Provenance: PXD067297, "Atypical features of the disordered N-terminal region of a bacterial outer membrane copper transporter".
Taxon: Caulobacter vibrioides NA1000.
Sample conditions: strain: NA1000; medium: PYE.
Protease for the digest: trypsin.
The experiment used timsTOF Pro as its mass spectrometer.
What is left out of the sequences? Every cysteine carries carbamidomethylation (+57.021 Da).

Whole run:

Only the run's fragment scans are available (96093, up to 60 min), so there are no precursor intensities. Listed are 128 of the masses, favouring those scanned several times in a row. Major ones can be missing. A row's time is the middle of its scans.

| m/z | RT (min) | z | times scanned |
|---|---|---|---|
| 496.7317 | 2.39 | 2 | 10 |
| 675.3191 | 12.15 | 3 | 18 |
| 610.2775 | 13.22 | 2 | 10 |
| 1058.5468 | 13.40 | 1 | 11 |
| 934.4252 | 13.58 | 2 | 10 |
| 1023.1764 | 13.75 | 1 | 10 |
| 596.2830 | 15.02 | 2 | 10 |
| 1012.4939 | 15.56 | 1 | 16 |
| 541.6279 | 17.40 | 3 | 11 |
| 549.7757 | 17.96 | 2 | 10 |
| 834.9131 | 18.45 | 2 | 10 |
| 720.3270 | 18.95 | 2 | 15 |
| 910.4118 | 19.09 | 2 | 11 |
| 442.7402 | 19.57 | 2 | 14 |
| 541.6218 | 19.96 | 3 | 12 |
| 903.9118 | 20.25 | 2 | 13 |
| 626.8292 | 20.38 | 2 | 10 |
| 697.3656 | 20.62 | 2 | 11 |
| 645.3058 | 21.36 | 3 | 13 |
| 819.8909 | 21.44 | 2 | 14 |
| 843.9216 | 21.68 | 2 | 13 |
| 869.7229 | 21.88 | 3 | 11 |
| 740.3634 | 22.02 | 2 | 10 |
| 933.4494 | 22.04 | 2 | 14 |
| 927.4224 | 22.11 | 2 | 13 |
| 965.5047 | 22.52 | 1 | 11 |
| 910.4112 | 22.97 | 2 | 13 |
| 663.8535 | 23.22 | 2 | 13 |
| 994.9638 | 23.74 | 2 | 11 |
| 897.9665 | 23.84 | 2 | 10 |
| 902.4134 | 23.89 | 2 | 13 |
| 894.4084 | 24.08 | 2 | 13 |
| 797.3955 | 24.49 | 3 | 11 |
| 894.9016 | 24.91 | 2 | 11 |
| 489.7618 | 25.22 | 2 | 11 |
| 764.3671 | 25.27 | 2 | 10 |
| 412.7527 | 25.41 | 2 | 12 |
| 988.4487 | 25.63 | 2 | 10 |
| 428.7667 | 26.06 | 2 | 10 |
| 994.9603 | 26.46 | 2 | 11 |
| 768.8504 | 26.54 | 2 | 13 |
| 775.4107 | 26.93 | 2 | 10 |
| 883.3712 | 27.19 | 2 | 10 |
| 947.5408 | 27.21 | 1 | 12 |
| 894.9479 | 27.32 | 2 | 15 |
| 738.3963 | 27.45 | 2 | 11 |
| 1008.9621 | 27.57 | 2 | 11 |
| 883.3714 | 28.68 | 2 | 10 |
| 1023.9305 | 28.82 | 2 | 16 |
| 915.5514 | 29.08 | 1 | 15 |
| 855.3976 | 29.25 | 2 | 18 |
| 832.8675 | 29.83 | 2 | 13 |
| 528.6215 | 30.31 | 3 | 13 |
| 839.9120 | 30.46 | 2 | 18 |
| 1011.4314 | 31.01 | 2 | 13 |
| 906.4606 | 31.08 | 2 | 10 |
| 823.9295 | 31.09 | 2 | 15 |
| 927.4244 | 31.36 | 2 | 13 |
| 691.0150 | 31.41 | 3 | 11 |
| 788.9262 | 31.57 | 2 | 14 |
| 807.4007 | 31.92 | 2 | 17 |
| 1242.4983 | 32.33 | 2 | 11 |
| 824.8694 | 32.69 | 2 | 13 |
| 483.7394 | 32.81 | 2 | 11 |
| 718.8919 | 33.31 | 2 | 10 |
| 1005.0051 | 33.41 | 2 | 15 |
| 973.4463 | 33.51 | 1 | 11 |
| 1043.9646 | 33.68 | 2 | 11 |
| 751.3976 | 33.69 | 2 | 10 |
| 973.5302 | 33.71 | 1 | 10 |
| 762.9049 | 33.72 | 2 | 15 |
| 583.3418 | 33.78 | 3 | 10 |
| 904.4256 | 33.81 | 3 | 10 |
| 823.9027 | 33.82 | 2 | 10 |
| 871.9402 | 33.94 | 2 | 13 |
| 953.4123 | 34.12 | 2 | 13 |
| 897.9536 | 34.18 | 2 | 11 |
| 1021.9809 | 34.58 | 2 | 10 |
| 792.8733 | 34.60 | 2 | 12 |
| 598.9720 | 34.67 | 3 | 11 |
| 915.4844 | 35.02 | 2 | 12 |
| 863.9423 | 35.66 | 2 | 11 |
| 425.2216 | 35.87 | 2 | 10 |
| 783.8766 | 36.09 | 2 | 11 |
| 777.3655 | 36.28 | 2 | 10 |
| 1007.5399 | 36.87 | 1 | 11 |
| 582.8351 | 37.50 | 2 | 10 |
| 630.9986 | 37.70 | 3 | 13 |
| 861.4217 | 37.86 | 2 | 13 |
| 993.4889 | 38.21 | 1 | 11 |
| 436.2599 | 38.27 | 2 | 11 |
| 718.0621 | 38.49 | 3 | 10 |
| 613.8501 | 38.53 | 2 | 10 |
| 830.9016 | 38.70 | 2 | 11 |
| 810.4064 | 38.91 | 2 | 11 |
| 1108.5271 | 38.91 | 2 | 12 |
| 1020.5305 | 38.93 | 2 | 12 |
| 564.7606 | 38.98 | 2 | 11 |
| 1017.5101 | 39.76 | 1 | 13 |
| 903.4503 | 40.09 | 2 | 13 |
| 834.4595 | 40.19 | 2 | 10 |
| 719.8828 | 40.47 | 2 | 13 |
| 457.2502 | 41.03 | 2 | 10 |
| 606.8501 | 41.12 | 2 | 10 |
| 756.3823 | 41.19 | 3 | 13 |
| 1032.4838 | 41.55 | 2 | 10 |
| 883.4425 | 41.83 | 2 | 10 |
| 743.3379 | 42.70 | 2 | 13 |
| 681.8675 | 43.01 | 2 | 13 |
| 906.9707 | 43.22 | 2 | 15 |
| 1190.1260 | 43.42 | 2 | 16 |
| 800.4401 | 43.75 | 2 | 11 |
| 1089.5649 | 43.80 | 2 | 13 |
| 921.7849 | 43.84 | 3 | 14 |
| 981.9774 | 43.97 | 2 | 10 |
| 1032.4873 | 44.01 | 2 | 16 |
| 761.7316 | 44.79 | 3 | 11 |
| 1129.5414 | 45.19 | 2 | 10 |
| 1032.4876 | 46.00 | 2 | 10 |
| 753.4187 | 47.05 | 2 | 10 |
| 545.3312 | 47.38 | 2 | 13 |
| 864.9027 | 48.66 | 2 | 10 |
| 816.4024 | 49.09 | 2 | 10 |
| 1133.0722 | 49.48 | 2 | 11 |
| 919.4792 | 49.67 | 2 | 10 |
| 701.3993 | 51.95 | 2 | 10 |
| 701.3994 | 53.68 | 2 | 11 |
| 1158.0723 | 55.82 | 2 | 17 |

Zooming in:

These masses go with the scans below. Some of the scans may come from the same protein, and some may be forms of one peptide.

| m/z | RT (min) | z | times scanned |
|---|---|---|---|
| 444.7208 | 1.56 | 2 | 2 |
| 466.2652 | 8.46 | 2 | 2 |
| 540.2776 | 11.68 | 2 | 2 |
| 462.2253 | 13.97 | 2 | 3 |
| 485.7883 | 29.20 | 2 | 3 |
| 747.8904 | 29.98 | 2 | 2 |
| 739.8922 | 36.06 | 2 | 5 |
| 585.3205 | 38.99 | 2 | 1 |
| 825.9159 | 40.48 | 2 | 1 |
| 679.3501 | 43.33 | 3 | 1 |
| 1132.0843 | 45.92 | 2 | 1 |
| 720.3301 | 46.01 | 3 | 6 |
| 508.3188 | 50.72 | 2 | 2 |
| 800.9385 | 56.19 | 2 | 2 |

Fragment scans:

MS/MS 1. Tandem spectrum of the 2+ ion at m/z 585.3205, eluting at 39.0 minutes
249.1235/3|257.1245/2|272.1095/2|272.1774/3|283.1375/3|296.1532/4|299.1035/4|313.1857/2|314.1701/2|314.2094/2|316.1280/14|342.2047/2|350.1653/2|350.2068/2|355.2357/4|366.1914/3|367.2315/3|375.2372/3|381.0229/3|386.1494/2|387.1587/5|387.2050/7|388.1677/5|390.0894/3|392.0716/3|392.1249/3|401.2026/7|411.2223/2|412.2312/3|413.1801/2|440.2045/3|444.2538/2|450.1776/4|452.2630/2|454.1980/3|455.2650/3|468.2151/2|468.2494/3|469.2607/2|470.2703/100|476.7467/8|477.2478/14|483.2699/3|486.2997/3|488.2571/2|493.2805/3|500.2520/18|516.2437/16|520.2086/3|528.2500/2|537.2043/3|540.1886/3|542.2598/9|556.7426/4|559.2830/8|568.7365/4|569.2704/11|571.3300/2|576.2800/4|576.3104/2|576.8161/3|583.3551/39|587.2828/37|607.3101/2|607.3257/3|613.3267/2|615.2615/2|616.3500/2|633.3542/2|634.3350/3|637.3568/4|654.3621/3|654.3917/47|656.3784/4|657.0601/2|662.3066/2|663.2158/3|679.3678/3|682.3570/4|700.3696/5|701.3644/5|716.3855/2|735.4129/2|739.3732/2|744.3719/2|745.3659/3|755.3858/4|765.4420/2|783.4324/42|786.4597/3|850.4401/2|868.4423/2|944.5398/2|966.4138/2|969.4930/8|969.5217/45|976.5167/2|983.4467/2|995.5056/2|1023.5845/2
Matched peaks: 314.1701 [int. EAL], 316.1280 [int. WE], 387.2050 [b3], 411.2223 [int. EALP], 452.2630 [y4-H2O], 470.2703 [y4], 476.7467 [y8-NH3 2+], 500.2520 [int. LWEA], 516.2437 [b4], 559.2830 [a5], 569.2704 [b5-H2O], 576.3104 [p-H2O 2+], 583.3551 [y5], 587.2828 [b5], 637.3568 [y6-NH3], 654.3917 [y6], 682.3570 [b6-H2O], 700.3696 [b6], 783.4324 [y7], 969.5217 [y8], 995.5056 [b9]
Proposed peptide: SLWEALPPTR - 0.99
Source protein: UDP-N-acetylmuramoyl-tripeptide--D-alanyl-D-alanine ligase (murF, A0A0H3C9K8)

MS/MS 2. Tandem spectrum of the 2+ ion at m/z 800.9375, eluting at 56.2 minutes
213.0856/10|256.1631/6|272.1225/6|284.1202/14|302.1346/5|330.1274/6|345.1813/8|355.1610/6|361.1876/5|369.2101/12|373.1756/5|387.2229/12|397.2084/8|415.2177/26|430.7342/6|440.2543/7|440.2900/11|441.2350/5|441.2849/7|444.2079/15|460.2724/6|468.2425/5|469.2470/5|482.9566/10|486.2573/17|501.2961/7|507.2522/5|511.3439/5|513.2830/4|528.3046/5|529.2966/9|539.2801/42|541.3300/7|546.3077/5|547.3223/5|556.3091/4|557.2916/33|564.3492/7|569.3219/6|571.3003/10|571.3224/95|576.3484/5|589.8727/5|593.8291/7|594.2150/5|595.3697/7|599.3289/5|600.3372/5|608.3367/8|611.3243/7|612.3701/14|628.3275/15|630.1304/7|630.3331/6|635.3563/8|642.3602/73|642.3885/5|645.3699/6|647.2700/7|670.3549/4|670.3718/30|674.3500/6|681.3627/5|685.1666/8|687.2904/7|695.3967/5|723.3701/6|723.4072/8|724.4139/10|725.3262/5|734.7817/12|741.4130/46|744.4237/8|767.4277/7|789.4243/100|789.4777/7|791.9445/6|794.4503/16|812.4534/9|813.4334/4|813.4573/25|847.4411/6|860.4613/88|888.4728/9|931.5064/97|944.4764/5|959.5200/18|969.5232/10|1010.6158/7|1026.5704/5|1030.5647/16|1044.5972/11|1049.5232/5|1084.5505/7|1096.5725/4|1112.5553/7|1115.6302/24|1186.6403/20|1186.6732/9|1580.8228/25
Matched peaks: 213.0856 [b2-H2O], 284.1202 [b3-H2O], 302.1346 [b3], 361.1876 [y3], 387.2229 [a4], 397.2084 [b4-H2O], 415.2177 [b4], 430.7342 [y8 2+], 468.2425 [b5-H2O], 486.2573 [b5], 529.2966 [a6], 539.2801 [b6-H2O], 557.2916 [b6], 571.3224 [y5], 593.8291 [y12 2+], 642.3602 [y6], 670.3718 [b7], 723.4072 [b8-H2O], 741.4130 [b8], 789.4243 [y7], 791.9445 [p-H2O 2+], 794.4503 [b9-H2O], 812.4534 [b9], 860.4613 [y8], 931.5064 [y9], 959.5200 [b10], 1026.5704 [y10-H2O], 1030.5647 [b11], 1044.5972 [y10], 1115.6302 [y11], 1186.6732 [y12]
Proposed peptide: ETALAALAAFAPIEGR - 0.99
Source protein: UDP-N-acetylmuramoyl-tripeptide--D-alanyl-D-alanine ligase (murF, A0A0H3C9K8)

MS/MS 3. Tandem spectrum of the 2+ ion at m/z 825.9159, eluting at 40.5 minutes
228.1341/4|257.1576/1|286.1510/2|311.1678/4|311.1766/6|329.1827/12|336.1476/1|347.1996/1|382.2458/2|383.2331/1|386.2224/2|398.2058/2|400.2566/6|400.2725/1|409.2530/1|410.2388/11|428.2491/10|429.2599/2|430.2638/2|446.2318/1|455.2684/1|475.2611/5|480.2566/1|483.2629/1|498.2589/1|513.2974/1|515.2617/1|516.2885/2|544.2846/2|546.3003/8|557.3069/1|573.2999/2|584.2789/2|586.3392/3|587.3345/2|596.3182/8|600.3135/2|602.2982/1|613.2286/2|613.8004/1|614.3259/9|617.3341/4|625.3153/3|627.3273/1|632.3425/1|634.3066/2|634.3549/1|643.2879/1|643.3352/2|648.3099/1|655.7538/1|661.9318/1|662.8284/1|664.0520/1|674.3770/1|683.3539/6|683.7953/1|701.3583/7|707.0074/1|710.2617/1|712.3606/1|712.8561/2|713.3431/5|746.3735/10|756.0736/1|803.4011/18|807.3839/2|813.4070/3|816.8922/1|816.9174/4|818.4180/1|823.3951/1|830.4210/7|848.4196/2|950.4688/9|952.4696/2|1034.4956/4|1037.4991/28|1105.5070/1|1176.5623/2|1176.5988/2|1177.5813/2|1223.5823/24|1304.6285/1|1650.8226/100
Matched peaks: 228.1341 [b3], 311.1678 [b4-H2O], 329.1827 [b4], 347.1996 [y3], 400.2566 [a5], 410.2388 [b5-H2O], 428.2491 [b5], 475.2611 [y5], 546.3003 [y6], 596.3182 [b6-H2O], 600.3135 [y7-NH3], 614.3259 [b6], 617.3341 [y7], 683.3539 [b7-H2O], 701.3583 [b7], 712.3606 [y14 2+], 746.3735 [y8], 803.4011 [y9], 816.9174 [p-H2O 2+], 830.4210 [b8-H2O], 848.4196 [b8], 950.4688 [y10], 1034.4956 [b10], 1037.4991 [y11], 1176.5623 [b12], 1223.5823 [y12], 1304.6285 [b14], 1650.8226 [p]
Proposed peptide: VGATVWSFGEAAGATAR - 0.99
Source protein: UDP-N-acetylmuramoyl-tripeptide--D-alanyl-D-alanine ligase (murF, A0A0H3C9K8)

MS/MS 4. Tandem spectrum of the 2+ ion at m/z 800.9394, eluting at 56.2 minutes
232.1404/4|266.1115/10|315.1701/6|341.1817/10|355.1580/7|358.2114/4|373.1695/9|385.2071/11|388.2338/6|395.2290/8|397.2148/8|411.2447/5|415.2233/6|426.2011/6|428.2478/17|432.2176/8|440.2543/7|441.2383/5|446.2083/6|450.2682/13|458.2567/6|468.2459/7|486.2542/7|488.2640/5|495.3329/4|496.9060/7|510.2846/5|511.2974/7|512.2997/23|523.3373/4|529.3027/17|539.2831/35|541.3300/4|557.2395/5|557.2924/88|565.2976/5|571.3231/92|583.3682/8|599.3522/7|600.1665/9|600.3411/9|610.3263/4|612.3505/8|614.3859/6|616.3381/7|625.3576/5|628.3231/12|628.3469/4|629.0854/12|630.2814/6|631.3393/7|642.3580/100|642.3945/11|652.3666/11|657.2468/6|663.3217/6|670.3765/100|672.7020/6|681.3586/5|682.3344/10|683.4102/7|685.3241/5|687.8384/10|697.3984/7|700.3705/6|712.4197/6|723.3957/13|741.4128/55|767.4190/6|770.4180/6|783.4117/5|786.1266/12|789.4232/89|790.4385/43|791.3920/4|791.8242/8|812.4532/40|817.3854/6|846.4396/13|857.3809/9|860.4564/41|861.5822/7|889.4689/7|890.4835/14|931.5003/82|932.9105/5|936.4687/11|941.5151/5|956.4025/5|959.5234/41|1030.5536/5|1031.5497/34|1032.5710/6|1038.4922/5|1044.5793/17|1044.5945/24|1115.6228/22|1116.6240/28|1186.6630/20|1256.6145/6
Same precursor as scan 2 and at about the same time. The peaks in common include that scan's y5, y6, y7, y8, y9, y10, y11 and y12.
Matched peaks: 232.1404 [y2], 397.2148 [b4-H2O], 415.2233 [b4], 468.2459 [b5-H2O], 486.2542 [b5], 539.2831 [b6-H2O], 557.2924 [b6], 571.3231 [y5], 642.3580 [y6], 652.3666 [b7-H2O], 670.3765 [b7], 723.3957 [b8-H2O], 741.4128 [b8], 789.4232 [y7], 812.4532 [b9], 860.4564 [y8], 931.5003 [y9], 941.5151 [b10-H2O], 959.5234 [b10], 1030.5536 [b11], 1044.5793 [y10], 1115.6228 [y11], 1116.6240 [y11 isotope], 1186.6630 [y12]
Proposed peptide: ETALAALAAFAPIEGR - 0.99
Source protein: UDP-N-acetylmuramoyl-tripeptide--D-alanyl-D-alanine ligase (murF, A0A0H3C9K8)

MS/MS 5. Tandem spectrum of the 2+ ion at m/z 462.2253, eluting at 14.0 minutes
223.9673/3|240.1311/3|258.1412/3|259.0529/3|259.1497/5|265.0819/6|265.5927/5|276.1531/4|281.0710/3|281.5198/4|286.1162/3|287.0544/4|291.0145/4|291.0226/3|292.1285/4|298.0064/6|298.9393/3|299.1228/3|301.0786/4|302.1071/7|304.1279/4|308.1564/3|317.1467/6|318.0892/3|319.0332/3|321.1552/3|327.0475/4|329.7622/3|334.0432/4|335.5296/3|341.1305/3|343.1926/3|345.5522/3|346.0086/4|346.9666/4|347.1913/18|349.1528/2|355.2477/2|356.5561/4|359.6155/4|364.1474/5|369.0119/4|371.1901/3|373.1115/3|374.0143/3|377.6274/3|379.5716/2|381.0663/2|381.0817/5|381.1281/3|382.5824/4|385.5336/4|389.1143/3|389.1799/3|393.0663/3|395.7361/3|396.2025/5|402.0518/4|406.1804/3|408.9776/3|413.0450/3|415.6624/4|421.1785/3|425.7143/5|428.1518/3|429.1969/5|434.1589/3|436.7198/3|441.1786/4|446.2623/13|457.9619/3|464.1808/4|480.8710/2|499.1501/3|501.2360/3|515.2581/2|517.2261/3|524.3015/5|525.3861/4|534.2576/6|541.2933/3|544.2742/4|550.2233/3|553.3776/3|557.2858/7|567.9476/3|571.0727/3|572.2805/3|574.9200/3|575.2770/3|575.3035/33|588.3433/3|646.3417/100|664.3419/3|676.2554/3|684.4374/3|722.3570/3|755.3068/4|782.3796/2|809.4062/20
Matched peaks: 258.1412 [y2-H2O], 276.1531 [y2], 292.1285 [int. GYA], 321.1552 [a4], 347.1913 [y3], 349.1528 [b4], 371.1901 [int. AEVA], 396.2025 [y7-H2O 2+], 429.1969 [int. EVAE], 446.2623 [y4], 575.3035 [y5], 646.3417 [y6], 809.4062 [y7]
Proposed peptide: GGYAEVAEK - 0.99
Source protein: UDP-N-acetylmuramoyl-tripeptide--D-alanyl-D-alanine ligase (murF, A0A0H3C9K8)

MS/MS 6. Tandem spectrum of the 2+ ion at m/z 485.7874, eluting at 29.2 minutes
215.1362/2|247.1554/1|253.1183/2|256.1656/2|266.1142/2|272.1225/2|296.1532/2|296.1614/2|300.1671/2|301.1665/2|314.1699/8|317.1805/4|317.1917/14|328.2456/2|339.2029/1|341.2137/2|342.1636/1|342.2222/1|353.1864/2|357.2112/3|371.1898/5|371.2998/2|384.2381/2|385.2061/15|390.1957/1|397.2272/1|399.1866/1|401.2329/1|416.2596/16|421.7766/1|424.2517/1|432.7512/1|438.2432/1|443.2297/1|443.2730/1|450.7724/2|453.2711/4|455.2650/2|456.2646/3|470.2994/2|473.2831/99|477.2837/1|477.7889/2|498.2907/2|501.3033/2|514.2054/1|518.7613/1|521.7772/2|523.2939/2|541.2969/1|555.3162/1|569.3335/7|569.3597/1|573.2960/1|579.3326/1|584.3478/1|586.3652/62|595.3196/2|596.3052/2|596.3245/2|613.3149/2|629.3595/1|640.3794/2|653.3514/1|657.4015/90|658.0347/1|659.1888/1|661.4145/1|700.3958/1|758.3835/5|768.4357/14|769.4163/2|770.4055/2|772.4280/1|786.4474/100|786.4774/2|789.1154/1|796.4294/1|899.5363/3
Matched peaks: 296.1614 [b3-H2O], 300.1671 [y3-NH3], 314.1699 [b3], 317.1917 [y3], 357.2112 [a4], 371.1898 [int. EALG], 385.2061 [b4], 416.2596 [y4], 470.2994 [a5], 473.2831 [y5], 498.2907 [b5], 555.3162 [b6], 569.3335 [y6-NH3], 586.3652 [y6], 640.3794 [y7-NH3], 657.4015 [y7], 768.4357 [y8-H2O], 769.4163 [y8-NH3], 786.4474 [y8], 899.5363 [y9]
Proposed peptide: ALEALGVAAR - 0.99
Source protein: UDP-N-acetylmuramoyl-tripeptide--D-alanyl-D-alanine ligase (murF, A0A0H3C9K8)

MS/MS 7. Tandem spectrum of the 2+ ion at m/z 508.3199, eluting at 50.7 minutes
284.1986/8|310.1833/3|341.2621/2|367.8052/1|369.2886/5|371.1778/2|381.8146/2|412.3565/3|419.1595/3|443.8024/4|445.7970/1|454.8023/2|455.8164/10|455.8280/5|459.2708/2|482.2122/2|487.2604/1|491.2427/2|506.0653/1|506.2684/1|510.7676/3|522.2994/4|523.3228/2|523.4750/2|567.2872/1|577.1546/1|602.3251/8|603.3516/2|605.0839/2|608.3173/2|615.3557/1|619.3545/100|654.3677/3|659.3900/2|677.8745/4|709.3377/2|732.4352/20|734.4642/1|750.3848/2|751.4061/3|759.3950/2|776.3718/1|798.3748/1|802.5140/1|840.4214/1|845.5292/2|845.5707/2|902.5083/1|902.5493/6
Matched peaks: 284.1986 [b3], 310.1833 [y5 2+], 522.2994 [y4], 602.3251 [y5-NH3], 619.3545 [y5], 732.4352 [y6], 845.5292 [y7], 902.5493 [y8]
Proposed peptide: LGIIPSFLR - 0.99
Source protein: Cytokinin riboside 5'-monophosphate phosphoribohydrolase (CCNA_01372, A0A0H3C6D2)

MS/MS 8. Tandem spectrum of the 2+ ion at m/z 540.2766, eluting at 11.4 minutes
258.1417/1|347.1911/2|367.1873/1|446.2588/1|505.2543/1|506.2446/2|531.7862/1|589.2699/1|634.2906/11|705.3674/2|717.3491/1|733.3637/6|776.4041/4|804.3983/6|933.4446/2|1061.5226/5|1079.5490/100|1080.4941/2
Relative to scan 5, the neutral mass is about 156.10 Da heavier. Shared peaks include that scan's y3 and y4. Shifted by that mass: that scan's b4 to 505.2543 (b5 here).
Matched peaks: 258.1417 [y2-H2O], 347.1911 [y3], 367.1873 [b7 2+], 446.2588 [y4], 505.2543 [b5], 634.2906 [b6], 705.3674 [a7], 733.3637 [b7], 776.4041 [a8], 804.3983 [b8], 933.4446 [b9], 1079.5490 [p]
Proposed peptide: RGGYAEVAEK - 0.99
Source protein: UDP-N-acetylmuramoyl-tripeptide--D-alanyl-D-alanine ligase (murF, A0A0H3C9K8)

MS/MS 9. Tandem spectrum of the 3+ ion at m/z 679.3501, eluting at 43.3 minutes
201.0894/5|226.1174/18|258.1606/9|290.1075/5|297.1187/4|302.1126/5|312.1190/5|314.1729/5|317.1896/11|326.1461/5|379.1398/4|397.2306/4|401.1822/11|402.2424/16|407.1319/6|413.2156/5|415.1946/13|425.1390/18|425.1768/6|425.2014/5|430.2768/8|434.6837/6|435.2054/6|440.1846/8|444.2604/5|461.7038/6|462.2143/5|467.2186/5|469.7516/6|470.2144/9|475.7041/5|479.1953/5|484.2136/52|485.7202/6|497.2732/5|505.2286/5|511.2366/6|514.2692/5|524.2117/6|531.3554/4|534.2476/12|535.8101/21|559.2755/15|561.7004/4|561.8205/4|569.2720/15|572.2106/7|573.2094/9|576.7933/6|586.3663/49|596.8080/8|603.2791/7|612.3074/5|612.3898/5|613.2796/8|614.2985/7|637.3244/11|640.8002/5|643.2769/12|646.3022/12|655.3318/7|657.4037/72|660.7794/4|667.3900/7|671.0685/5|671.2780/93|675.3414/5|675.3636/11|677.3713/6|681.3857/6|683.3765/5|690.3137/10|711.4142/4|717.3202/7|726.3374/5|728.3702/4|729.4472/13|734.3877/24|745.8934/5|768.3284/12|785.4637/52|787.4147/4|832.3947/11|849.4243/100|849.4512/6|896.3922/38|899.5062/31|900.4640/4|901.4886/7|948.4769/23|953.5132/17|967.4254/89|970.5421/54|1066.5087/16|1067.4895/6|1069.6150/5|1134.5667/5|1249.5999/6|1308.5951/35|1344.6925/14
Matched peaks: 226.1174 [int. PQ], 317.1896 [y3], 407.1319 [b4-H2O], 425.1390 [b4], 430.2768 [y4], 440.1846 [b8-NH3 2+], 475.7041 [b9-NH3 2+], 484.2136 [b9 2+], 569.2720 [b11 2+], 572.2106 [b5], 586.3663 [y6], 657.4037 [y7], 671.2780 [b6], 683.3765 [y15 2+], 690.3137 [b14 2+], 711.4142 [y8-NH3], 717.3202 [b15-NH3 2+], 768.3284 [b7], 785.4637 [y9], 896.3922 [b8], 899.5062 [y10], 953.5132 [y11-NH3], 967.4254 [b9], 970.5421 [y11], 1066.5087 [b10], 1069.6150 [y12], 1308.5951 [b13]
Proposed peptide: DGHDFVPQAVANGAAGVLAAR - 0.99
Source protein: UDP-N-acetylmuramoyl-tripeptide--D-alanyl-D-alanine ligase (murF, A0A0H3C9K8)

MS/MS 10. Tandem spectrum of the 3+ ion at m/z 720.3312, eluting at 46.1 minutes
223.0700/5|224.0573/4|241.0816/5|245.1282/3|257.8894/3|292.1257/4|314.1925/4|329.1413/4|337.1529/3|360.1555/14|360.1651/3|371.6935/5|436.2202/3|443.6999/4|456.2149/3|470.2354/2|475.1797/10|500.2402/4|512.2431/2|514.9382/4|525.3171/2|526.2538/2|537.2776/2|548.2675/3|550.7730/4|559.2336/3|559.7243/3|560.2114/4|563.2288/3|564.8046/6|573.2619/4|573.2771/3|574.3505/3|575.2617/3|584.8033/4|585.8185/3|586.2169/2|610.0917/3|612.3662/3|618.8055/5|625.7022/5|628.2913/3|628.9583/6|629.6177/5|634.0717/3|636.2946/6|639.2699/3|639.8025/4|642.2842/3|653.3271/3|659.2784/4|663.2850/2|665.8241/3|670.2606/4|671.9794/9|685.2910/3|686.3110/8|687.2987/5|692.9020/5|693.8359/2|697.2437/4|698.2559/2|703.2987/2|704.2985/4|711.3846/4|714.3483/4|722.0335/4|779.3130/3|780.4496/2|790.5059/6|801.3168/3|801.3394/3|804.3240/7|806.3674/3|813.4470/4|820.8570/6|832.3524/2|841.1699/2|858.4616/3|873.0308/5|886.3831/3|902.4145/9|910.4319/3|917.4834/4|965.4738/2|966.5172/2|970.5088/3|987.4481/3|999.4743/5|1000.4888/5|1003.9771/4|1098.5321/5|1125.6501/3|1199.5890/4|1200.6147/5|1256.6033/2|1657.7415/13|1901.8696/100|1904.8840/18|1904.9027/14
Matched peaks: 241.0816 [b2-NH3], 337.1529 [b3-H2O], 360.1555 [int. PFD], 500.2402 [y8 2+], 686.3110 [y5], 703.2987 [int. PFDDVE], 714.3483 [y12 2+], 801.3394 [y6], 820.8570 [y14-NH3 2+], 999.4743 [y8], 1098.5321 [y9], 1199.5890 [y10], 1657.7415 [y14], 1901.8696 [y16]
Proposed peptide: EQPFDDVETVVVDNMHER - 0.90
Source protein: Cytokinin riboside 5'-monophosphate phosphoribohydrolase (CCNA_01372, A0A0H3C6D2)

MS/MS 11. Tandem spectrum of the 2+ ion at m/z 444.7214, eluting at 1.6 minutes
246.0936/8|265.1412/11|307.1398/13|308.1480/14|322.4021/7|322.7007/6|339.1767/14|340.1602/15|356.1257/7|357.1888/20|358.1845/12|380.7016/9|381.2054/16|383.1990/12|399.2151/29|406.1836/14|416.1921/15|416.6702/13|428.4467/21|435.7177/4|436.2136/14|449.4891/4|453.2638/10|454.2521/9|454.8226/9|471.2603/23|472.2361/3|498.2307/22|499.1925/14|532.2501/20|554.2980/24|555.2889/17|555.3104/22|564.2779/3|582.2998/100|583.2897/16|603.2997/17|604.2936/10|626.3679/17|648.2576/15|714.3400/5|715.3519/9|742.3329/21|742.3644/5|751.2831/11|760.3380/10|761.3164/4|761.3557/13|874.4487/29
Matched peaks: 307.1398 [y2], 339.1767 [b3-H2O], 340.1602 [b3-NH3], 357.1888 [b3], 435.7177 [p-H2O 2+], 436.2136 [p-NH3 2+], 532.2501 [y4], 564.2779 [b5-H2O], 582.2998 [b5], 603.2997 [y5], 714.3400 [a6], 742.3329 [b6], 742.3644 [y6-NH3]
Proposed peptide: ERAPQCK - 0.85; else anything else - 0.15
Source protein: UDP-N-acetylmuramoyl-tripeptide--D-alanyl-D-alanine ligase (murF, A0A0H3C9K8)

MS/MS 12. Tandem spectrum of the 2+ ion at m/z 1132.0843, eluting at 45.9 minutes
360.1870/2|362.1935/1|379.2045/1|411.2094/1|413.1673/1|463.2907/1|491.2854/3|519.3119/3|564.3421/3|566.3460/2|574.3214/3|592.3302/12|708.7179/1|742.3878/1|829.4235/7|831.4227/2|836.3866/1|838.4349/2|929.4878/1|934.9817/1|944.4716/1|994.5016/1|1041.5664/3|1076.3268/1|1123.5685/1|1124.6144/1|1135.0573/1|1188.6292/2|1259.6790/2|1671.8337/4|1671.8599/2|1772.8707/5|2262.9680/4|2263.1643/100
Matched peaks: 360.1870 [b3-H2O], 413.1673 [int. PEGE], 463.2907 [a4], 491.2854 [b4], 564.3421 [a5], 574.3214 [b5-H2O], 592.3302 [b5], 742.3878 [y6], 829.4235 [y7], 934.9817 [y17-NH3 2+], 1041.5664 [y9], 1123.5685 [p-NH3 2+], 1188.6292 [y10], 1259.6790 [y11], 1671.8337 [y15], 1772.8707 [y16], 2263.1643 [p]
Proposed peptide: LYTITPEGEAFLVSNEQPVR - 0.90
Source protein: PadR-family transcriptional regulator (CCNA_03805, A0A0H3CG28)

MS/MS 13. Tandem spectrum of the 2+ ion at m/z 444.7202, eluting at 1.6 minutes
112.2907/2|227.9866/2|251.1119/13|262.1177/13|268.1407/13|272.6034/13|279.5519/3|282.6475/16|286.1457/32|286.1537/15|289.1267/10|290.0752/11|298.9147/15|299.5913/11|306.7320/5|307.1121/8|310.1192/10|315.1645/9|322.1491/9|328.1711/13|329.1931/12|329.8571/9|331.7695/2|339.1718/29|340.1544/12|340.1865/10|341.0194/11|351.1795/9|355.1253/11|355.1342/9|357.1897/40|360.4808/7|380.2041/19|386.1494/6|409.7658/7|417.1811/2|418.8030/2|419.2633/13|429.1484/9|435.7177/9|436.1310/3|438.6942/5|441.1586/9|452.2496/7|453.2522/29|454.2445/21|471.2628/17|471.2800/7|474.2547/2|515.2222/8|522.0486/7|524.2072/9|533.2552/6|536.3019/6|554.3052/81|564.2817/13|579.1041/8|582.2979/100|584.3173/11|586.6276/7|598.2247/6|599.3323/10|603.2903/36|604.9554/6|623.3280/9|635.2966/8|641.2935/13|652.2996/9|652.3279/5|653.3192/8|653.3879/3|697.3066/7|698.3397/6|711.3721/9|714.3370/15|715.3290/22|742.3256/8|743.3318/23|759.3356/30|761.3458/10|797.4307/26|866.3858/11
The same precursor as scan 11 and at about the same time. The peaks in common include that scan's b3, b5, b6 and y5.
Matched peaks: 268.1407 [b2-H2O], 282.6475 [b5-H2O 2+], 286.1537 [b2], 329.1931 [a3], 339.1718 [b3-H2O], 357.1897 [b3], 380.2041 [y6 2+], 386.1494 [int. PQC], 435.7177 [p-H2O 2+], 454.2445 [b4], 515.2222 [y4-NH3], 554.3052 [a5], 564.2817 [b5-H2O], 582.2979 [b5], 603.2903 [y5], 714.3370 [a6], 742.3256 [b6]
Proposed peptide: ERAPQCK - 0.98
Source protein: UDP-N-acetylmuramoyl-tripeptide--D-alanyl-D-alanine ligase (murF, A0A0H3C9K8)

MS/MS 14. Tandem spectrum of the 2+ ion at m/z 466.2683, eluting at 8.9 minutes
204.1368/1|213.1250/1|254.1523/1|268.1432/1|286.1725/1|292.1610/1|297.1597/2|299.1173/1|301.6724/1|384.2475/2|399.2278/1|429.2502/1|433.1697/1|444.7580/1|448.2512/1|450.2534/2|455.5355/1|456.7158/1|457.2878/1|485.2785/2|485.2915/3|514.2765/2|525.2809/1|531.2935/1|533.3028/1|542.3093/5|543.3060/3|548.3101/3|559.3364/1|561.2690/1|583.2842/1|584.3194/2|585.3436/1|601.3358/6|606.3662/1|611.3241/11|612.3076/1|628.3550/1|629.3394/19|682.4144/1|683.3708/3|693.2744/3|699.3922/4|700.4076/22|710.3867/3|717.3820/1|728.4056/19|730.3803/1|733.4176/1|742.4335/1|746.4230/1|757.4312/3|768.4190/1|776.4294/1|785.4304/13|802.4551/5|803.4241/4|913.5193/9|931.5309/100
Matched peaks: 204.1368 [y2], 268.1432 [b3-NH3], 286.1725 [y3-NH3], 429.2502 [y5-H2O], 457.2878 [a5], 485.2785 [b5], 525.2809 [b6-NH3], 542.3093 [b6], 548.3101 [y6], 611.3241 [b7-H2O], 612.3076 [b7-NH3], 629.3394 [b7], 700.4076 [y8-H2O], 710.3867 [b8-H2O], 728.4056 [b8], 757.4312 [y9-H2O], 768.4190 [b9-NH3], 785.4304 [b9], 931.5309 [p]
Proposed peptide: RGAVTGSVGK - 0.99
Source protein: UDP-N-acetylmuramoyl-tripeptide--D-alanyl-D-alanine ligase (murF, A0A0H3C9K8)

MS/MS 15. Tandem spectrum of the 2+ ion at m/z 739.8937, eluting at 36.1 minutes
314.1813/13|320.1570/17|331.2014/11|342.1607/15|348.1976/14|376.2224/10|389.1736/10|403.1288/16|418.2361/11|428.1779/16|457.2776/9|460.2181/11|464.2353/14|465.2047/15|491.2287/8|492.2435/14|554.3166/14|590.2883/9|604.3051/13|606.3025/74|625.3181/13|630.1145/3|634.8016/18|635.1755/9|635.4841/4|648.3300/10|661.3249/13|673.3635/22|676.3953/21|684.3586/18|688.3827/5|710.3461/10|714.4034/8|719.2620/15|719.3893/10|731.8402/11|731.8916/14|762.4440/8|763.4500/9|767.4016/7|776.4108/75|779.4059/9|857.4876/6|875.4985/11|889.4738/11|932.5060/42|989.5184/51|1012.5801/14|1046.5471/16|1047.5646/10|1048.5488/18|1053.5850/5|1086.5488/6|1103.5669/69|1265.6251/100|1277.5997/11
Matched peaks: 376.2224 [b3], 418.2361 [y4], 604.3051 [b7], 606.3025 [y6], 719.3893 [y7], 776.4108 [y8], 932.5060 [y10], 989.5184 [y11], 1046.5471 [y12], 1086.5488 [y13-NH3], 1103.5669 [y13]
Proposed peptide: LVYGGGGVGLMGATAR - 0.99
Source protein: Cytokinin riboside 5'-monophosphate phosphoribohydrolase (CCNA_01372, A0A0H3C6D2)

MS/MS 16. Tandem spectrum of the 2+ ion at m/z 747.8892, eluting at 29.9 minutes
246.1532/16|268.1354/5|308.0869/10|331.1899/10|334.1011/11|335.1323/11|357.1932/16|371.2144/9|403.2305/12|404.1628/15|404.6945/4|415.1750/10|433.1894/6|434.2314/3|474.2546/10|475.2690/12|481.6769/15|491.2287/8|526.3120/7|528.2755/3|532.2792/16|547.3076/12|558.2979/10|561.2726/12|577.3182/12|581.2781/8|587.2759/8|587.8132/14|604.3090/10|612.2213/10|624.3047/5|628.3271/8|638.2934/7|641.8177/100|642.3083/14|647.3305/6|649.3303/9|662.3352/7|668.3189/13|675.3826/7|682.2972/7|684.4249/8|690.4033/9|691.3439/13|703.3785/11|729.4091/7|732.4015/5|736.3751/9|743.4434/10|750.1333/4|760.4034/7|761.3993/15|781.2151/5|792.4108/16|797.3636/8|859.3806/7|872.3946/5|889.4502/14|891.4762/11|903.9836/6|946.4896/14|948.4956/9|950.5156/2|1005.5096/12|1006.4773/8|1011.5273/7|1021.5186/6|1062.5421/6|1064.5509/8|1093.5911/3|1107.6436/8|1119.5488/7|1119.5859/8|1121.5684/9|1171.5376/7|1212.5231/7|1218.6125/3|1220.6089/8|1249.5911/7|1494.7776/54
Relative to scan 15, the neutral mass is about 15.99 Da heavier. The peaks in common include scan 15's b7. Moved by the same mass: that scan's y8 to 792.4108, y10 to 948.4956, y11 to 1005.5096, y12 to 1062.5421, y13 to 1119.5488.
Matched peaks: 246.1532 [y2], 475.2690 [y5], 558.2979 [y6-CH4SO], 604.3090 [b7], 641.8177 [y14 2+], 675.3826 [a8], 691.3439 [y15 2+], 703.3785 [b8], 732.4015 [a9], 760.4034 [b9], 792.4108 [y8], 891.4762 [y9], 948.4956 [y10], 1005.5096 [y11], 1062.5421 [y12], 1119.5488 [y13], 1494.7776 [p]
Proposed peptide: LVYGGGGVGLM(+15.99)GATAR - 0.99
Source protein: Cytokinin riboside 5'-monophosphate phosphoribohydrolase (CCNA_01372, A0A0H3C6D2)

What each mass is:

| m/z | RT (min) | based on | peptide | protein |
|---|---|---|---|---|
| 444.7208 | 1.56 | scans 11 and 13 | ERAPQCK | murF |
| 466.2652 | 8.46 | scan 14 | RGAVTGSVGK | murF |
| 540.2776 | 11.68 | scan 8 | RGGYAEVAEK | murF |
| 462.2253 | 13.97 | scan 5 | GGYAEVAEK | murF |
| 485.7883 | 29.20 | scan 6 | ALEALGVAAR | murF |
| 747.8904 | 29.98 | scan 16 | LVYGGGGVGLM(+15.99)GATAR | Cytokinin riboside 5'-monophosphate phosphoribohydrolase (A0A0H3C6D2) |
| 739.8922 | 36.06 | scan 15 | LVYGGGGVGLMGATAR | Cytokinin riboside 5'-monophosphate phosphoribohydrolase (A0A0H3C6D2) |
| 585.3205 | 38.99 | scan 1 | SLWEALPPTR | murF |
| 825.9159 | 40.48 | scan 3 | VGATVWSFGEAAGATAR | murF |
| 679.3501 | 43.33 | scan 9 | DGHDFVPQAVANGAAGVLAAR | murF |
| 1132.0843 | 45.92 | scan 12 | LYTITPEGEAFLVSNEQPVR | PadR-family transcriptional regulator (A0A0H3CG28) |
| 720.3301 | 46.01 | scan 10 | EQPFDDVETVVVDNMHER | Cytokinin riboside 5'-monophosphate phosphoribohydrolase (A0A0H3C6D2) |
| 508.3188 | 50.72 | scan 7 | LGIIPSFLR | Cytokinin riboside 5'-monophosphate phosphoribohydrolase (A0A0H3C6D2) |
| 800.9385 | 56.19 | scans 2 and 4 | ETALAALAAFAPIEGR | murF |

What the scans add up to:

- Scans 1, 2, 3, 4, 5, 6, 8, 9, 11, 13 and 14: 9 peptides of UDP-N-acetylmuramoyl-tripeptide--D-alanyl-D-alanine ligase (murF, A0A0H3C9K8). These scans cover residues 49-69, 84-110, 234-250, 302-317 and 402-421 of its 462 residues.
- Scans 7, 10, 15 and 16: 3 peptides of Cytokinin riboside 5'-monophosphate phosphoribohydrolase (CCNA_01372, A0A0H3C6D2). These scans cover residues 43-58, 68-76 and 79-96 of its 202 residues.